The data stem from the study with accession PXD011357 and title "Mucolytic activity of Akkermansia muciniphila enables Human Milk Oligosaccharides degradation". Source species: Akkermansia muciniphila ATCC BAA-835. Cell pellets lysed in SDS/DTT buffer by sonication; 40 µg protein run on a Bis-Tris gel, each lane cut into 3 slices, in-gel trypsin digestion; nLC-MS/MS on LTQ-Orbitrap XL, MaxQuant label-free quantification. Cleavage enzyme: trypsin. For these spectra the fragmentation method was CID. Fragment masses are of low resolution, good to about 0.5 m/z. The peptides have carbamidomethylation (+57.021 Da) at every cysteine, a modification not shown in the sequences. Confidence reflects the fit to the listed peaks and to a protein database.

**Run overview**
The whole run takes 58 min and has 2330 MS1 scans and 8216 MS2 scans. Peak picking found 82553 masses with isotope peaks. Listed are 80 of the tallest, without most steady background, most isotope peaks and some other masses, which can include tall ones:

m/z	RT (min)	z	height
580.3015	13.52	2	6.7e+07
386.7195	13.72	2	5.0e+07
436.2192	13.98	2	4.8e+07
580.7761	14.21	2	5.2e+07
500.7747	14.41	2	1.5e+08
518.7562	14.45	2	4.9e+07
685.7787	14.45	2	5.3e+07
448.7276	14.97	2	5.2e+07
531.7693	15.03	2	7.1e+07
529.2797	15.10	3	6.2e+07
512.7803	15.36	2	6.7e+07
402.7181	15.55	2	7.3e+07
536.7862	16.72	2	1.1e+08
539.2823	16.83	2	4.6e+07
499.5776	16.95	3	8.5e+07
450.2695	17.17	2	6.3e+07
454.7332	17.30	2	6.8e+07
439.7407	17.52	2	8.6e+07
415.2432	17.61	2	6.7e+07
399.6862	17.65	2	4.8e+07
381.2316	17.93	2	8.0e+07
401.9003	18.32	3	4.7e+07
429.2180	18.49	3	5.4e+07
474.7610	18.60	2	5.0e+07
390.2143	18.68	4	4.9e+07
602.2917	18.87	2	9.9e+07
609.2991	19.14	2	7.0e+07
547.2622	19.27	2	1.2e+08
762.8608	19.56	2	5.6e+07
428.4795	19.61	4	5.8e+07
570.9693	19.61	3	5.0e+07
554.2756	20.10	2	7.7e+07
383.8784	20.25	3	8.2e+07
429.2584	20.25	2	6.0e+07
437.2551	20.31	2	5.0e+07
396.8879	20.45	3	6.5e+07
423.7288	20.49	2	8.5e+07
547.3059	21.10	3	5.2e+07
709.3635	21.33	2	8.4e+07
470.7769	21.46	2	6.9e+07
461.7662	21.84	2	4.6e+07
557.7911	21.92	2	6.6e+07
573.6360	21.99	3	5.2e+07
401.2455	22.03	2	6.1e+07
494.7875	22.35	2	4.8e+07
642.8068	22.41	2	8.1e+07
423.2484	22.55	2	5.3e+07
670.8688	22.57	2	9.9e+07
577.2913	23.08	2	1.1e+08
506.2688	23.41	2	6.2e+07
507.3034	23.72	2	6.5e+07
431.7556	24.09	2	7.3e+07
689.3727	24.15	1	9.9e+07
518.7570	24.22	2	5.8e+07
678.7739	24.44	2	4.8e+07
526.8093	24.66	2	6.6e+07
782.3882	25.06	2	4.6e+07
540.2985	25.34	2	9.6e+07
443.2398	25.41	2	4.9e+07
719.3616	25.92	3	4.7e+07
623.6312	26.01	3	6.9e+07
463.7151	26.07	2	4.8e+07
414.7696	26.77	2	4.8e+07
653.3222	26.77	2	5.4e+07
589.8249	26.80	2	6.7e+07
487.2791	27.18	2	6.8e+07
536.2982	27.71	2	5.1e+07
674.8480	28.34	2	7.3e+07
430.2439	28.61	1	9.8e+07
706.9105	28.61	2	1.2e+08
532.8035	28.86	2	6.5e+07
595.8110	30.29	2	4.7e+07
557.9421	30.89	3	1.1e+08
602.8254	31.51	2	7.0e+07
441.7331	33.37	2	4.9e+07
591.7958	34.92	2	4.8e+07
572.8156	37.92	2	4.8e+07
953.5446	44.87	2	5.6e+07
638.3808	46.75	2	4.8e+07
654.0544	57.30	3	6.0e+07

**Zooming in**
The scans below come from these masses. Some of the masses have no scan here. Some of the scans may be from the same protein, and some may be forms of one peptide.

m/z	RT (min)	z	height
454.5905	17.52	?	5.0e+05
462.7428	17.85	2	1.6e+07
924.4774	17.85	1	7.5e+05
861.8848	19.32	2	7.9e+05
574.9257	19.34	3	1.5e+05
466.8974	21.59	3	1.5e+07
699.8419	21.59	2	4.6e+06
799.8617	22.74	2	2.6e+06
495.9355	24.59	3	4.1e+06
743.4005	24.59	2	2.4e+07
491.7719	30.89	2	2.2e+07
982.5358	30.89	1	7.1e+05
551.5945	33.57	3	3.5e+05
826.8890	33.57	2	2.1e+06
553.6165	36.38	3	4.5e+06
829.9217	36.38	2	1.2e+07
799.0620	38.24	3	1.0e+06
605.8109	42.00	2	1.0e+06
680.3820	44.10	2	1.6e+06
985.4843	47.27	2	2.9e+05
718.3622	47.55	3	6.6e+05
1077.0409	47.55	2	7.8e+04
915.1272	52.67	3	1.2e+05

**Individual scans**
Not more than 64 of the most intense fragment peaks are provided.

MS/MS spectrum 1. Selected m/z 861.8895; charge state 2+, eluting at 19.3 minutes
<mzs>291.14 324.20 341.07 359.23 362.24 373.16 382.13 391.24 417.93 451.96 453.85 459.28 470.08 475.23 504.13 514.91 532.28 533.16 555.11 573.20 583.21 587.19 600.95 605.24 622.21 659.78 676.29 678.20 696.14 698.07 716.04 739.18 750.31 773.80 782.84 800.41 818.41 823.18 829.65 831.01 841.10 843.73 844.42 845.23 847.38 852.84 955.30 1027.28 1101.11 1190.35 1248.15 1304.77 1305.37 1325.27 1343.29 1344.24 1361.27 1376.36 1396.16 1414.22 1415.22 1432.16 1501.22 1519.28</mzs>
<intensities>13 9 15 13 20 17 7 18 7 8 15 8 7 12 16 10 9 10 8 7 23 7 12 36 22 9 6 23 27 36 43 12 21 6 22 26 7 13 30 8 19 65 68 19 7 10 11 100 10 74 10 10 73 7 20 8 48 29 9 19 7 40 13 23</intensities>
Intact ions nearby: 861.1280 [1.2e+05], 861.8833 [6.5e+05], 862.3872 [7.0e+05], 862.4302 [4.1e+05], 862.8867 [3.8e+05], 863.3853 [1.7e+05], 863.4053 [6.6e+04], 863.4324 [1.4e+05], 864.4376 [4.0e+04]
Putative peptide: GTSTADYYNQM[Oxidation]IASGK
Certainty: near certain
Fragment matches:
  1027.28 y9
  1190.35 y10
  1305.37 y11
  1361.27 b12
  1432.16 b13
  1376.36 y12
  696.14 b7
  678.20 b7-H2O
  1519.28 b14
  782.84 y14++
  622.21 y6
  750.31 y7
  1343.29 b12-H2O
  362.24 y4
  841.10 b8-H2O
  291.14 y3
  475.23 y5
  739.18 y13++
  955.30 b9-H2O
  852.84 p-H2O++
  514.91 b6-H2O
  1248.15 b11
  533.16 b6
  1101.11 b10
  1344.24 b12-H2O 13C
  847.38 y8-NH3
  417.93 b5
  773.80 y14-H2O++

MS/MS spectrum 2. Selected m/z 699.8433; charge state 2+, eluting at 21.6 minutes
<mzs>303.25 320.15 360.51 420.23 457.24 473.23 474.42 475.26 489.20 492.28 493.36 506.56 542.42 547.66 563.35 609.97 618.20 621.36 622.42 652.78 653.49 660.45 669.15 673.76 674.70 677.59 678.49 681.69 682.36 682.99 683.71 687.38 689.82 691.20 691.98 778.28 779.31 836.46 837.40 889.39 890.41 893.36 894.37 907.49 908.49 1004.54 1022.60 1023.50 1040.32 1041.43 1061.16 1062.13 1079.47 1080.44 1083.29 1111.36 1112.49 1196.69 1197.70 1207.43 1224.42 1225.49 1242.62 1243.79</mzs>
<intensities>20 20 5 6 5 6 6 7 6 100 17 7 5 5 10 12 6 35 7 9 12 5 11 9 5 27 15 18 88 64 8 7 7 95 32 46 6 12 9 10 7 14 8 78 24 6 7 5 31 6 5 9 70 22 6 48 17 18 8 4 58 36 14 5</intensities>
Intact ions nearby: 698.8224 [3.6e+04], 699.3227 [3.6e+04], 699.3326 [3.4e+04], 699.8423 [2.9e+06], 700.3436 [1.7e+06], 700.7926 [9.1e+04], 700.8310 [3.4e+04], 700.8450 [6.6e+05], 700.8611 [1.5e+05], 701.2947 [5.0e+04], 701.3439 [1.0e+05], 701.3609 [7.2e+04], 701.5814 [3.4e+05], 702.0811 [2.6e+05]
Putative peptide: YRGDETNGFALR
Certainty: near certain
Fragment matches:
  492.28 b4
  691.20 p-H2O++
  907.49 y8
  1079.47 y10
  1224.42 b11
  1111.36 b10
  778.28 y7
  1225.49 b11 13C
  621.36 b5
  1040.32 b9
  677.59 y6
  908.49 y8 13C
  1080.44 y10 13C
  303.25 b2-NH3
  320.15 b2
  1112.49 b10 13C
  493.36 b4 13C
  678.49 y6 13C
  893.36 b8
  836.46 b7
  889.39 y8-H2O
  563.35 y5
  894.37 b8 13C
  475.26 b4-NH3
  622.42 b5 13C
  489.20 y4-NH3
  1041.43 b9 13C
  1004.54 y9-H2O
  618.20 y11++
  779.31 y7 13C
  660.45 y6-NH3
  1207.43 b11-NH3

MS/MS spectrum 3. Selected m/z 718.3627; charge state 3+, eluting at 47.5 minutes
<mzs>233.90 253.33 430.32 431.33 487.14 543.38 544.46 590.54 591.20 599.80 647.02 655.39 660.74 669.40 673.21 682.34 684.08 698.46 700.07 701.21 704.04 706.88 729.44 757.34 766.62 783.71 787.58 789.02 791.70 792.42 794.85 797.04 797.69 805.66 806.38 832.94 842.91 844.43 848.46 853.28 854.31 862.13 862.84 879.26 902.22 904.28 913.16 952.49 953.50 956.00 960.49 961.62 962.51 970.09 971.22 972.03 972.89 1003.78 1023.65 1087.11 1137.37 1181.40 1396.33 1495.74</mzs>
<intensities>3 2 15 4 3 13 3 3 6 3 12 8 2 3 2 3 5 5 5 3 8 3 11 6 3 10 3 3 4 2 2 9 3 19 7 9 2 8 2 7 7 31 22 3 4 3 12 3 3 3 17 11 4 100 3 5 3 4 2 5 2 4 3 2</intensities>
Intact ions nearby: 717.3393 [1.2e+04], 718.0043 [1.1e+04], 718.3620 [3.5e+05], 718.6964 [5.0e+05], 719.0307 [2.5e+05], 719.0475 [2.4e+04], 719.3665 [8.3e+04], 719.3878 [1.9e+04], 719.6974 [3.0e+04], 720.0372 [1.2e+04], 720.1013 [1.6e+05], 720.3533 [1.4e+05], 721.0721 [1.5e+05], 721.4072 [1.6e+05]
Putative peptide: TLNCVLDHLDQDWLPVSK
Certainty: near certain
Fragment matches:
  970.09 y16++
  862.13 b14++
  805.66 b13++
  960.49 b16++
  430.32 y4
  543.38 y5
  647.02 y16+++ or b11-NH3++
  913.16 y15++
  729.44 y6
  783.71 y13++
  832.94 y14++
  797.04 b13-H2O++
  655.39 b11++
  844.43 y7
  591.20 b10++
  431.33 y4 13C
  953.50 b8
  669.40 y11++

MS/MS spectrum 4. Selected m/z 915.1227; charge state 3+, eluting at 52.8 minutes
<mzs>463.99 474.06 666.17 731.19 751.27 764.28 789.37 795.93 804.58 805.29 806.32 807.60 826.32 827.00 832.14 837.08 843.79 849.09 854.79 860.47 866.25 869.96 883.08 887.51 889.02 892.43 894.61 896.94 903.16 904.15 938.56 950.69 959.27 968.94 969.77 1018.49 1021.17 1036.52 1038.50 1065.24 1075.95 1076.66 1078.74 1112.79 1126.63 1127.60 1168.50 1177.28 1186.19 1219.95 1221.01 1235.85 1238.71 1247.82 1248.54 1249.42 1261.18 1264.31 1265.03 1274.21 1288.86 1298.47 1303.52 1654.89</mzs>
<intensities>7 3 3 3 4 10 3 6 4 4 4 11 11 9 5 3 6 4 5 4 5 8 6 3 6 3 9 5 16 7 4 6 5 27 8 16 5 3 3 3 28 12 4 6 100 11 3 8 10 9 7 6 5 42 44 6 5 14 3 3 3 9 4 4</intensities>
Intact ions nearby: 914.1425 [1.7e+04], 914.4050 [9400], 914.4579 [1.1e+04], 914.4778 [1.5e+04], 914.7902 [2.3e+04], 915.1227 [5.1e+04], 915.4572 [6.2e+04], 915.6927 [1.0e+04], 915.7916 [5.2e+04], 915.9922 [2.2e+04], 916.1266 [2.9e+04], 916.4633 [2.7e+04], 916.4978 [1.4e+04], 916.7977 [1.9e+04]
Putative peptide: FTGWTDVDLTELGIQEANHAGDLLK
Certainty: very likely
Fragment matches:
  1126.63 y21++
  1248.54 y23++
  1075.95 y20++
  968.94 y18++
  1018.49 y19++
  807.60 b7 or y22-H2O+++
  1186.19 b22++
  894.61 b16-H2O++
  1298.47 y24++
  1219.95 y22++
  804.58 y15++
  938.56 y9
  789.37 b7-H2O

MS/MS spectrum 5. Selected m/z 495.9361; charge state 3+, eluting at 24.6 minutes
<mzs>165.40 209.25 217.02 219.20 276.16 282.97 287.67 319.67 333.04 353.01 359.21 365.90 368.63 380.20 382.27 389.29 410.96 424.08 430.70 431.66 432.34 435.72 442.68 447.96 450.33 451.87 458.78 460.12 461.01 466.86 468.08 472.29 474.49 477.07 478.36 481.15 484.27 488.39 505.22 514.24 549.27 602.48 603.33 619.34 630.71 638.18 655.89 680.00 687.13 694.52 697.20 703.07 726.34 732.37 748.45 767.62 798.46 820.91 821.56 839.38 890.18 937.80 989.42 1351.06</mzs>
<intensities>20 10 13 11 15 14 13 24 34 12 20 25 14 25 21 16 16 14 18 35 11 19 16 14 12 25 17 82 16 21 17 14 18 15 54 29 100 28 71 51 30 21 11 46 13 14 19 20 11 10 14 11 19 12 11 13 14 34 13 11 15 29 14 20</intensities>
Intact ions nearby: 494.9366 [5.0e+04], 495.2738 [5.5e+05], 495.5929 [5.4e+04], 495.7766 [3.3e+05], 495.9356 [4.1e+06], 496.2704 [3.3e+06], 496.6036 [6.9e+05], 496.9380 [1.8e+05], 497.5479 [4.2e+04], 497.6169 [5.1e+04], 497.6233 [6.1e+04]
Putative peptide: TEEVPQTVNVITR
Certainty: very likely
Fragment matches:
  514.24 y9++
  619.34 y11-H2O++
  549.27 b10++
  488.39 y4
  602.48 y5
  389.29 y3
  442.68 b8++
  276.16 y2
  603.33 y5 13C

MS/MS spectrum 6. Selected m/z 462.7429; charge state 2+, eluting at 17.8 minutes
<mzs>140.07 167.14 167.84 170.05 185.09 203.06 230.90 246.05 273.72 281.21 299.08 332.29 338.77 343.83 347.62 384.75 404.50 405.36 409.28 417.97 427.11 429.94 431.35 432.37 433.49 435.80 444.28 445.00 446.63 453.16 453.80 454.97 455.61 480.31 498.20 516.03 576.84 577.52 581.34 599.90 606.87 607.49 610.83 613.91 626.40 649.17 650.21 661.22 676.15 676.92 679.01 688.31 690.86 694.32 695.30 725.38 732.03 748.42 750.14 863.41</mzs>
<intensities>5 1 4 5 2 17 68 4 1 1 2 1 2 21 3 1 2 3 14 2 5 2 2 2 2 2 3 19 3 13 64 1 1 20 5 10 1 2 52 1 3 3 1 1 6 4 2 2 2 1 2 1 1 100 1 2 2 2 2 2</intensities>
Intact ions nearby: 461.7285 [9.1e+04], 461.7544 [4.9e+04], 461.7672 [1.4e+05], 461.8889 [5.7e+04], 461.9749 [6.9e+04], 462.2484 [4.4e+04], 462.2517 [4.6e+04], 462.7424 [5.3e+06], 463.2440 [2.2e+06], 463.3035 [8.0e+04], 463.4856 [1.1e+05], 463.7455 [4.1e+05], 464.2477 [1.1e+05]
Putative peptide: TELTAYAR
Certainty: near certain
Fragment matches:
  694.32 y6
  230.90 b2
  453.80 p-H2O++
  581.34 y5
  343.83 b3
  480.31 y4
  445.00 b4
  203.06 a2
  409.28 y3
  516.03 b5
  498.20 b5-H2O
  427.11 b4-H2O
  246.05 y2
  347.62 y6++
  750.14 b7
  676.15 y6-H2O
  695.30 y6 13C

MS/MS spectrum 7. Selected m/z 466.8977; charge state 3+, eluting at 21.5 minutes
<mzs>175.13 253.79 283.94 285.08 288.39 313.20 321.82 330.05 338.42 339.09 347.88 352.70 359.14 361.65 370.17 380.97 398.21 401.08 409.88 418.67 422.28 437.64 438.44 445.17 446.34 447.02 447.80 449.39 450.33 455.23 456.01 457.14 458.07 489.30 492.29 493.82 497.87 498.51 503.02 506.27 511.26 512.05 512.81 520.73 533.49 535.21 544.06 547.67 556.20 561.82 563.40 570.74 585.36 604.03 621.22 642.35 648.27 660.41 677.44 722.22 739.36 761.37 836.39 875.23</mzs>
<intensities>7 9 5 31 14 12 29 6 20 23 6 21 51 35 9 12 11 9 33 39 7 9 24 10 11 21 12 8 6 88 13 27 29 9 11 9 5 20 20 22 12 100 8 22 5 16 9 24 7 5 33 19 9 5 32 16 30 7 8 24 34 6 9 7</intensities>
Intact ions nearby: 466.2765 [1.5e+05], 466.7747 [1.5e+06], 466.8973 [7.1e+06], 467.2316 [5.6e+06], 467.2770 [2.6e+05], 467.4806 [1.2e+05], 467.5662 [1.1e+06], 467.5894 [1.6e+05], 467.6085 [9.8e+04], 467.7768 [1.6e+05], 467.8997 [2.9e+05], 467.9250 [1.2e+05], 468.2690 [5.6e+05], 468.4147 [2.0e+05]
Same neutral mass as scan 2, in a different charge state and at about the same time. Recurring here: that scan's b4, b5, b7, y5 and y6.
Putative peptide: YRGDETNGFALR
Certainty: near certain
Fragment matches:
  512.05 y9++
  359.14 y3
  418.67 b7++
  361.65 b6++
  563.40 y5
  409.88 b7-H2O++
  621.22 b5
  722.22 b6
  339.09 y6++
  506.27 y4
  520.73 b9++
  352.70 b6-H2O++
  447.02 b8++
  492.29 b4
  489.30 y4-NH3
  836.39 b7
  253.79 y4++
  677.44 y6
  875.23 b8-H2O
  556.20 b10++
  175.13 y1
  761.37 y7-NH3

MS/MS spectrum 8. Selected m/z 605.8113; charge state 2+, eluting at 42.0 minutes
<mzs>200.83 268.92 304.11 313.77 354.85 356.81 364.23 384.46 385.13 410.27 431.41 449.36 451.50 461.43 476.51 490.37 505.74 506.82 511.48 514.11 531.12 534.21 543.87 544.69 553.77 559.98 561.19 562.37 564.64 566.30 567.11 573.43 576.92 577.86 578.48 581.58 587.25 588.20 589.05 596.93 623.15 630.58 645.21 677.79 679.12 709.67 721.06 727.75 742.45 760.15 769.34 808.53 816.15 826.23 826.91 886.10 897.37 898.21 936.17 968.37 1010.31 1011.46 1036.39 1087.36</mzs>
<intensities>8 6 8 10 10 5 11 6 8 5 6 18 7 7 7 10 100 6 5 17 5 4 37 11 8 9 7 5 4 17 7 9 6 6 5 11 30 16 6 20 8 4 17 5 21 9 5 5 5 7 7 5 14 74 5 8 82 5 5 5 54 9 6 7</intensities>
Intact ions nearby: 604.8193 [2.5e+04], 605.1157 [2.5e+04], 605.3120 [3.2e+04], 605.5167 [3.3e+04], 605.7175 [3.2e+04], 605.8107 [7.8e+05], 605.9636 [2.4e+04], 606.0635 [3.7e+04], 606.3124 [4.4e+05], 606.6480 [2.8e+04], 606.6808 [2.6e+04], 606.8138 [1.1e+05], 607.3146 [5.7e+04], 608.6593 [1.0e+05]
Putative peptide: SLLAM[Oxidation]LDFER
Certainty: near certain
Fragment matches:
  505.74 y8++
  897.37 y7
  826.23 y6
  1010.31 y8
  679.12 y5
  596.93 p-H2O++
  449.36 y7++
  645.21 b6
  566.30 y4
  514.11 b5-H2O
  1011.46 y8 13C
  385.13 b4
  304.11 y2
  200.83 b2
  567.11 y4 13C
  760.15 b7
  1036.39 b9
  898.21 y7 13C

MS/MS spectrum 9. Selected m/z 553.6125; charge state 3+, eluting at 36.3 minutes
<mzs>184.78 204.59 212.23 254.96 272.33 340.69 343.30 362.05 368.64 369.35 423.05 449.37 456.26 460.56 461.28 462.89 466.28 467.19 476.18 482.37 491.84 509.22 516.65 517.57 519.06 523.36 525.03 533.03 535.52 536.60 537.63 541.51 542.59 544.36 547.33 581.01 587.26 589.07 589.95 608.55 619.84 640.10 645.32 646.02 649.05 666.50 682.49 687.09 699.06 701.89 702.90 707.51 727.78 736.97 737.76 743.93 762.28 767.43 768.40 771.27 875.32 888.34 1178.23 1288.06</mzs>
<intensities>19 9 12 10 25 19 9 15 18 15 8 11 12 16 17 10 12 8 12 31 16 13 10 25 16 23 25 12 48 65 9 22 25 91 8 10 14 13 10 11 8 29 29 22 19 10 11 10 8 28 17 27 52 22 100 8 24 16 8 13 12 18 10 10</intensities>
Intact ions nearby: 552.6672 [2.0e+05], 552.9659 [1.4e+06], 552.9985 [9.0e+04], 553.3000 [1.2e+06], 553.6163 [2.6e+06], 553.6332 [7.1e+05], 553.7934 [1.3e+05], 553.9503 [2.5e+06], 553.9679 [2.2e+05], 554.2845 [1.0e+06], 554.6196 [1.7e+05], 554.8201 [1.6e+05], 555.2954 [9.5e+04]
Putative peptide: GFAGSDVQIGNMPLPR
Certainty: very likely
Fragment matches:
  727.78 y14++ or y6
  535.52 b6
  482.37 y4
  272.33 y2
  762.28 b8
  767.43 y7-NH3
  449.37 y8++
  768.40 y7-NH3 13C

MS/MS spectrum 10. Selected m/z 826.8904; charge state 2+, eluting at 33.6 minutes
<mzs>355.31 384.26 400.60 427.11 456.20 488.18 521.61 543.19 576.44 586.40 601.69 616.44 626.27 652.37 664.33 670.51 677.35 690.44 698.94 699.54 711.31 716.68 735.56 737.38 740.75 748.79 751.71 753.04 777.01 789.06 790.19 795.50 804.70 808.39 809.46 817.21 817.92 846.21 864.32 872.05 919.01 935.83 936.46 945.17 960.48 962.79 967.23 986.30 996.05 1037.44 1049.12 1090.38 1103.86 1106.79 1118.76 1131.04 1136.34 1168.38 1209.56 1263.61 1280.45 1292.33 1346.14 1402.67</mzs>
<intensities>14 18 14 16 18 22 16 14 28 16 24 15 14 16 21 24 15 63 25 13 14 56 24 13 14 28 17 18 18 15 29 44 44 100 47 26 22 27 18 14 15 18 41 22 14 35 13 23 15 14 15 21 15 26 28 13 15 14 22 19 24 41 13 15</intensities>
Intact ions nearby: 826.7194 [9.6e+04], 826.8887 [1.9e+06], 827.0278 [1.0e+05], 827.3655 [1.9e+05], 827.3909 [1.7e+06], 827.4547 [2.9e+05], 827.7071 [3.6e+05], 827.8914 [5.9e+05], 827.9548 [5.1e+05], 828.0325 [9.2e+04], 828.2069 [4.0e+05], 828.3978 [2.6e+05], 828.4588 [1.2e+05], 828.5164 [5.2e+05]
Putative peptide: GTDVACIFVNDTANR
Certainty: near certain
Fragment matches:
  690.44 y6 or y12++
  936.46 y8
  576.44 y5 or a6
  1280.45 y11
  817.92 p-H2O++
  1209.56 y10
  1263.61 y11-NH3
  864.32 b8
  355.31 b4-H2O

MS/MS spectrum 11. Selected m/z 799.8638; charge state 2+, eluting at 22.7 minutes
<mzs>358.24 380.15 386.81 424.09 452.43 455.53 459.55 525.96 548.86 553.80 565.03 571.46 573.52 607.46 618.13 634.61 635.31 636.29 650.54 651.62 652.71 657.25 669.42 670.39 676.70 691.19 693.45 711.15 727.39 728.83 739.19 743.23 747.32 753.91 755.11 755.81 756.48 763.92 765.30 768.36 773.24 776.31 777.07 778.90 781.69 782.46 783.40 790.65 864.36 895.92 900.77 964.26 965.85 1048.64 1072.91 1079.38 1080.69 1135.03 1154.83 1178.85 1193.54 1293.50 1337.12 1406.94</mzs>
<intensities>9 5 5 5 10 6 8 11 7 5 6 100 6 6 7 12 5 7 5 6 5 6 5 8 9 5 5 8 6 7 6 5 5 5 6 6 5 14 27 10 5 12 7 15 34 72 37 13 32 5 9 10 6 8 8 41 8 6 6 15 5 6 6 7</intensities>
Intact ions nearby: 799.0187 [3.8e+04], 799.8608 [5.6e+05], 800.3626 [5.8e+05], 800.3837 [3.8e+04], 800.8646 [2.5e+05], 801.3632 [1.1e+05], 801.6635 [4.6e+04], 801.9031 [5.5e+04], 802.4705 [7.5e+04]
Putative peptide: MDSSVNTGGDM[Oxidation]LLSR
Certainty: near certain
Fragment matches:
  1079.38 y10
  864.36 y8
  790.65 p-H2O++
  964.26 b10
  676.70 y13++
  358.24 y3-NH3
  635.31 y5

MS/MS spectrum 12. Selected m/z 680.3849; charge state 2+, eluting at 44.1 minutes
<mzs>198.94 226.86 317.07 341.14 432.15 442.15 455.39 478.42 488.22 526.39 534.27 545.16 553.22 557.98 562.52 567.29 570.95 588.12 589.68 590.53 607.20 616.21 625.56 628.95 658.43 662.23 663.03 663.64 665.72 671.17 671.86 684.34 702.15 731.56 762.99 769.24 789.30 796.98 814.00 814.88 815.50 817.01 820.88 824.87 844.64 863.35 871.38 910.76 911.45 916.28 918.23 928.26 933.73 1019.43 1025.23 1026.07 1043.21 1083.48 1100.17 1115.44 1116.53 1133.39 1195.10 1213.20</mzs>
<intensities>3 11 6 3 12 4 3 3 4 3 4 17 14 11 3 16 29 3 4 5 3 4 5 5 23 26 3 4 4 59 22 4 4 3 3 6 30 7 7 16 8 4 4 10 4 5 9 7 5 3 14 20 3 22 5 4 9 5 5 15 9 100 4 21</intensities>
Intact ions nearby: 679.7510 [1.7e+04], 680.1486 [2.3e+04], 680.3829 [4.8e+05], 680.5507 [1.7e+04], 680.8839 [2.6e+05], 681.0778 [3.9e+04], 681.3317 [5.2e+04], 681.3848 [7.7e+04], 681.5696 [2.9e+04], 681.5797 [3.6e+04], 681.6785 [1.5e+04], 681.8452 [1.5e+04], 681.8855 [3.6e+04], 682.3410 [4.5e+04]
Putative peptide: LINTEMLIDGLK
Certainty: near certain
Fragment matches:
  1133.39 y10
  671.17 p-H2O++
  789.30 y7
  570.95 b5
  658.43 y6
  1019.43 y9
  928.26 b8
  545.16 y5
  567.29 y10++
  1115.44 y10-H2O
  918.23 y8
  553.22 b5-H2O
  432.15 y4
  226.86 b2
  1043.21 b9
  1116.53 y10-H2O 13C
  317.07 y3
  1025.23 b9-H2O
  911.45 b8-NH3
  1083.48 b10-NH3
  442.15 b4
  702.15 b6
  1026.07 b9-H2O 13C
  341.14 b3
  198.94 a2

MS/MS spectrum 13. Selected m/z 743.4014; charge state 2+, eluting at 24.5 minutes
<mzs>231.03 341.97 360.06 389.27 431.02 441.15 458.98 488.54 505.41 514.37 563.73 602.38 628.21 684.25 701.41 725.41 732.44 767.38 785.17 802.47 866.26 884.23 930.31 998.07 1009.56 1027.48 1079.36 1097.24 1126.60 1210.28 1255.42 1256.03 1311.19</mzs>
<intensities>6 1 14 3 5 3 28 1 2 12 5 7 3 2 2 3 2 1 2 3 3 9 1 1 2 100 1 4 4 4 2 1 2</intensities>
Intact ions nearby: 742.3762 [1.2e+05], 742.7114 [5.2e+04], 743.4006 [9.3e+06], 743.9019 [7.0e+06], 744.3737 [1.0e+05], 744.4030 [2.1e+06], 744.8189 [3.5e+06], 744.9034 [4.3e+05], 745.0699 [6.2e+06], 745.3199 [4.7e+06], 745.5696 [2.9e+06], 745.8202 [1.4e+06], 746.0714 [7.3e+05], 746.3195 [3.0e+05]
The same neutral mass as scan 5, at another charge and at about the same time. Recurring here: scan 5's y3, y5 and y9++.
Putative peptide: TEEVPQTVNVITR
Certainty: near certain
Fragment matches:
  1027.48 y9
  458.98 b4
  360.06 b3
  514.37 y9++
  884.23 b8
  602.38 y5
  231.03 b2
  431.02 a4
  563.73 y10++
  1126.60 y10
  1097.24 b10
  802.47 y7
  628.21 y11++
  866.26 b8-H2O
  441.15 b4-H2O
  389.27 y3
  1009.56 y9-H2O

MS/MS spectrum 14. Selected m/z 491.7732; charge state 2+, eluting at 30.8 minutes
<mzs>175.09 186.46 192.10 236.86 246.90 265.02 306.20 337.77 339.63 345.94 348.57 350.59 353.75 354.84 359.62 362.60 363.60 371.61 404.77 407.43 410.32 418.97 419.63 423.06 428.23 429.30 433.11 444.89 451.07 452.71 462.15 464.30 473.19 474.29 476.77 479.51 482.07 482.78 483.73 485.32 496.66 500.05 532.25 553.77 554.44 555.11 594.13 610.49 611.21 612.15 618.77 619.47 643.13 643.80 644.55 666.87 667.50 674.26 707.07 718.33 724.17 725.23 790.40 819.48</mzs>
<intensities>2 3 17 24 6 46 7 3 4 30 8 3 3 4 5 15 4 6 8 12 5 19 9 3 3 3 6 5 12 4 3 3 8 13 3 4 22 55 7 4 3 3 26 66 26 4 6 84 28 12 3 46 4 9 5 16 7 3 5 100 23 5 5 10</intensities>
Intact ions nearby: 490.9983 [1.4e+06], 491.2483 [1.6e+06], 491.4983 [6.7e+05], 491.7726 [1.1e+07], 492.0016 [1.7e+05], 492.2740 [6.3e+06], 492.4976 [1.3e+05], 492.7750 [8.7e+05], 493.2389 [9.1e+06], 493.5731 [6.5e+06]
Putative peptide: YTVSPIFR
Certainty: near certain
Fragment matches:
  718.33 y6
  482.78 p-H2O++
  619.47 y5
  265.02 b2
  345.94 b3-H2O
  532.25 y4
  236.86 a2
  451.07 b4
  819.48 y7
  433.11 b4-H2O
  246.90 b2-H2O
  790.40 b7-H2O
  175.09 y1

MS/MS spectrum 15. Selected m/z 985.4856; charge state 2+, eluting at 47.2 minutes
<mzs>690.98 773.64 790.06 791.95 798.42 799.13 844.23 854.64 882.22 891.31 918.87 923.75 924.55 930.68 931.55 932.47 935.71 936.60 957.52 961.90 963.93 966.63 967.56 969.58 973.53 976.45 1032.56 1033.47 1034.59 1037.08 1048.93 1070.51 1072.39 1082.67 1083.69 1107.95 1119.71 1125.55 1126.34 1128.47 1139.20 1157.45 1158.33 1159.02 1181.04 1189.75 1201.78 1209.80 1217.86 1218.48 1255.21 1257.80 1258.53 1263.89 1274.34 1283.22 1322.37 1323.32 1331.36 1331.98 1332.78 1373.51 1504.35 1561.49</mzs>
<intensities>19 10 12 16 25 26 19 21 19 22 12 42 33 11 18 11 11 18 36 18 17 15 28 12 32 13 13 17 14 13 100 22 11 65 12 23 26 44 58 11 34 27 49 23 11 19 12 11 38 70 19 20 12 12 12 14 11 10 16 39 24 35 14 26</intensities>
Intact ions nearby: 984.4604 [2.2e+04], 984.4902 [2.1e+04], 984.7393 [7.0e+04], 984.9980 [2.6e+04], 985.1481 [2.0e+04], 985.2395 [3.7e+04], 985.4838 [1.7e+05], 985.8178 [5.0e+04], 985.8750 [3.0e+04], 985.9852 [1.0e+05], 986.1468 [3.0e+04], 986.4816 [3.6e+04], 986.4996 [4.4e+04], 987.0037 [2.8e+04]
Putative peptide: GMGYGMDTSLIENIEIVK
Certainty: near certain
Fragment matches:
  1126.34 b11
  957.52 y8
  1373.51 y12
  1157.45 y10
  1561.49 y14
  1070.51 y9
  891.31 y16++
  844.23 y7
  1255.21 b12
  976.45 p-H2O++
  1258.53 y11

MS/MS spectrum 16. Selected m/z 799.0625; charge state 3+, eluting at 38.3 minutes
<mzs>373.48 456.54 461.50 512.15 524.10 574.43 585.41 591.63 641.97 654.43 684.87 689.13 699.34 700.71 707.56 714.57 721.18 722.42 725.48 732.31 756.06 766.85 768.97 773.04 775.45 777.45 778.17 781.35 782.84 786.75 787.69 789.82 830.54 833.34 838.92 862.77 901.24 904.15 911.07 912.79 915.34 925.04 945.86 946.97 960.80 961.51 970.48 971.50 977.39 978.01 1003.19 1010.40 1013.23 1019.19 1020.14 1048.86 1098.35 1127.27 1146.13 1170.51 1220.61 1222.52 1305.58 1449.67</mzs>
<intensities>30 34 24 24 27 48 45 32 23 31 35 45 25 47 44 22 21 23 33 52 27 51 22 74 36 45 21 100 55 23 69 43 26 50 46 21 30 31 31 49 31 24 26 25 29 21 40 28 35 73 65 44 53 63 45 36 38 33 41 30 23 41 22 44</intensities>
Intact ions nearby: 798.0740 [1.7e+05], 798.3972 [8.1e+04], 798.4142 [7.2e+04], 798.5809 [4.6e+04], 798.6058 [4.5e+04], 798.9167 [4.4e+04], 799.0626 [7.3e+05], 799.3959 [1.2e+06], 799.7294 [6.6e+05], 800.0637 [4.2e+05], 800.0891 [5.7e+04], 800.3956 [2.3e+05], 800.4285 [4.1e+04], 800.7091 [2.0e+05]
Putative peptide: TVVAAEYERPFWLSN[Deamidated]GANGGQK
Certainty: likely
Competing matches: TVVAAEYERPFWLSNGAN[Deamidated]GGQK [long shot]
The fragments leave the site open.
Fragment matches (top candidate):
  1013.23 y18++
  766.85 y14++
  833.34 y9
  912.79 y16++
  574.43 y6
  689.13 y13++
  1449.67 b12
  1098.35 y20++
  1048.86 y19++
  977.39 y17++
  725.48 b12++
  699.34 y19+++

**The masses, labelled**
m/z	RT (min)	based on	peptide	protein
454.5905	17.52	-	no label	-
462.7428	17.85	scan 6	TELTAYAR	TonB-dependent receptor (B2UMW9)
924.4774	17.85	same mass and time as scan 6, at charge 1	TELTAYAR	TonB-dependent receptor (B2UMW9)
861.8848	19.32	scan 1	GTSTADYYNQM[Oxidation]IASGK	TonB-dependent receptor (B2UMW9)
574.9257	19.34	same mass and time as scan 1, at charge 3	GTSTADYYNQM[Oxidation]IASGK	TonB-dependent receptor (B2UMW9)
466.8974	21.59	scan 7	YRGDETNGFALR	TonB-dependent receptor (B2UMW9)
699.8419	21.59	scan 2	YRGDETNGFALR	TonB-dependent receptor (B2UMW9)
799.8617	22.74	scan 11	MDSSVNTGGDM[Oxidation]LLSR	TonB-dependent receptor (B2UMW9)
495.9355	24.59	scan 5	TEEVPQTVNVITR	TonB-dependent receptor (B2UMW9)
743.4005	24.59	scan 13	TEEVPQTVNVITR	TonB-dependent receptor (B2UMW9)
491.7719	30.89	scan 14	YTVSPIFR	TonB-dependent receptor (B2UMW9)
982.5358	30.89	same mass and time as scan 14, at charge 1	YTVSPIFR	TonB-dependent receptor (B2UMW9)
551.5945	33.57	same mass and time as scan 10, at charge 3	GTDVACIFVNDTANR	gpmA
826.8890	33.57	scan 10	GTDVACIFVNDTANR	gpmA
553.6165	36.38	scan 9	GFAGSDVQIGNMPLPR	TonB-dependent receptor (B2UMW9)
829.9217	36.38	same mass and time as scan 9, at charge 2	GFAGSDVQIGNMPLPR	TonB-dependent receptor (B2UMW9)
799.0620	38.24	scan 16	TVVAAEYERPFWLSN[Deamidated]GANGGQK (site uncertain)	TonB-dependent receptor (B2UMW9)
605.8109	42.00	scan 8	SLLAM[Oxidation]LDFER	TonB-dependent receptor (B2UMW9)
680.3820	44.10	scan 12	LINTEMLIDGLK	gpmA
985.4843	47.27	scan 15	GMGYGMDTSLIENIEIVK	TonB-dependent receptor (B2UMW9)
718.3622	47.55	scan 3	TLNCVLDHLDQDWLPVSK	gpmA
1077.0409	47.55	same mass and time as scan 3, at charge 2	TLNCVLDHLDQDWLPVSK	gpmA
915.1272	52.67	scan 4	FTGWTDVDLTELGIQEANHAGDLLK	gpmA

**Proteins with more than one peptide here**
- Scans 1, 2, 5, 6, 7, 8, 9, 11, 13, 14, 15 and 16: 10 peptides of TonB-dependent receptor (Amuc_0336, B2UMW9). These scans cover residues 77-89, 106-120, 129-162, 198-205, 222-263, 315-324 and 357-372 of its 740 residues.
- Scans 3, 4, 10 and 12: 4 peptides of 2,3-bisphosphoglycerate-dependent phosphoglycerate mutase (gpmA, B2UQ72). These scans cover residues 20-44, 64-81, 311-325 and 505-516 of its 601 residues.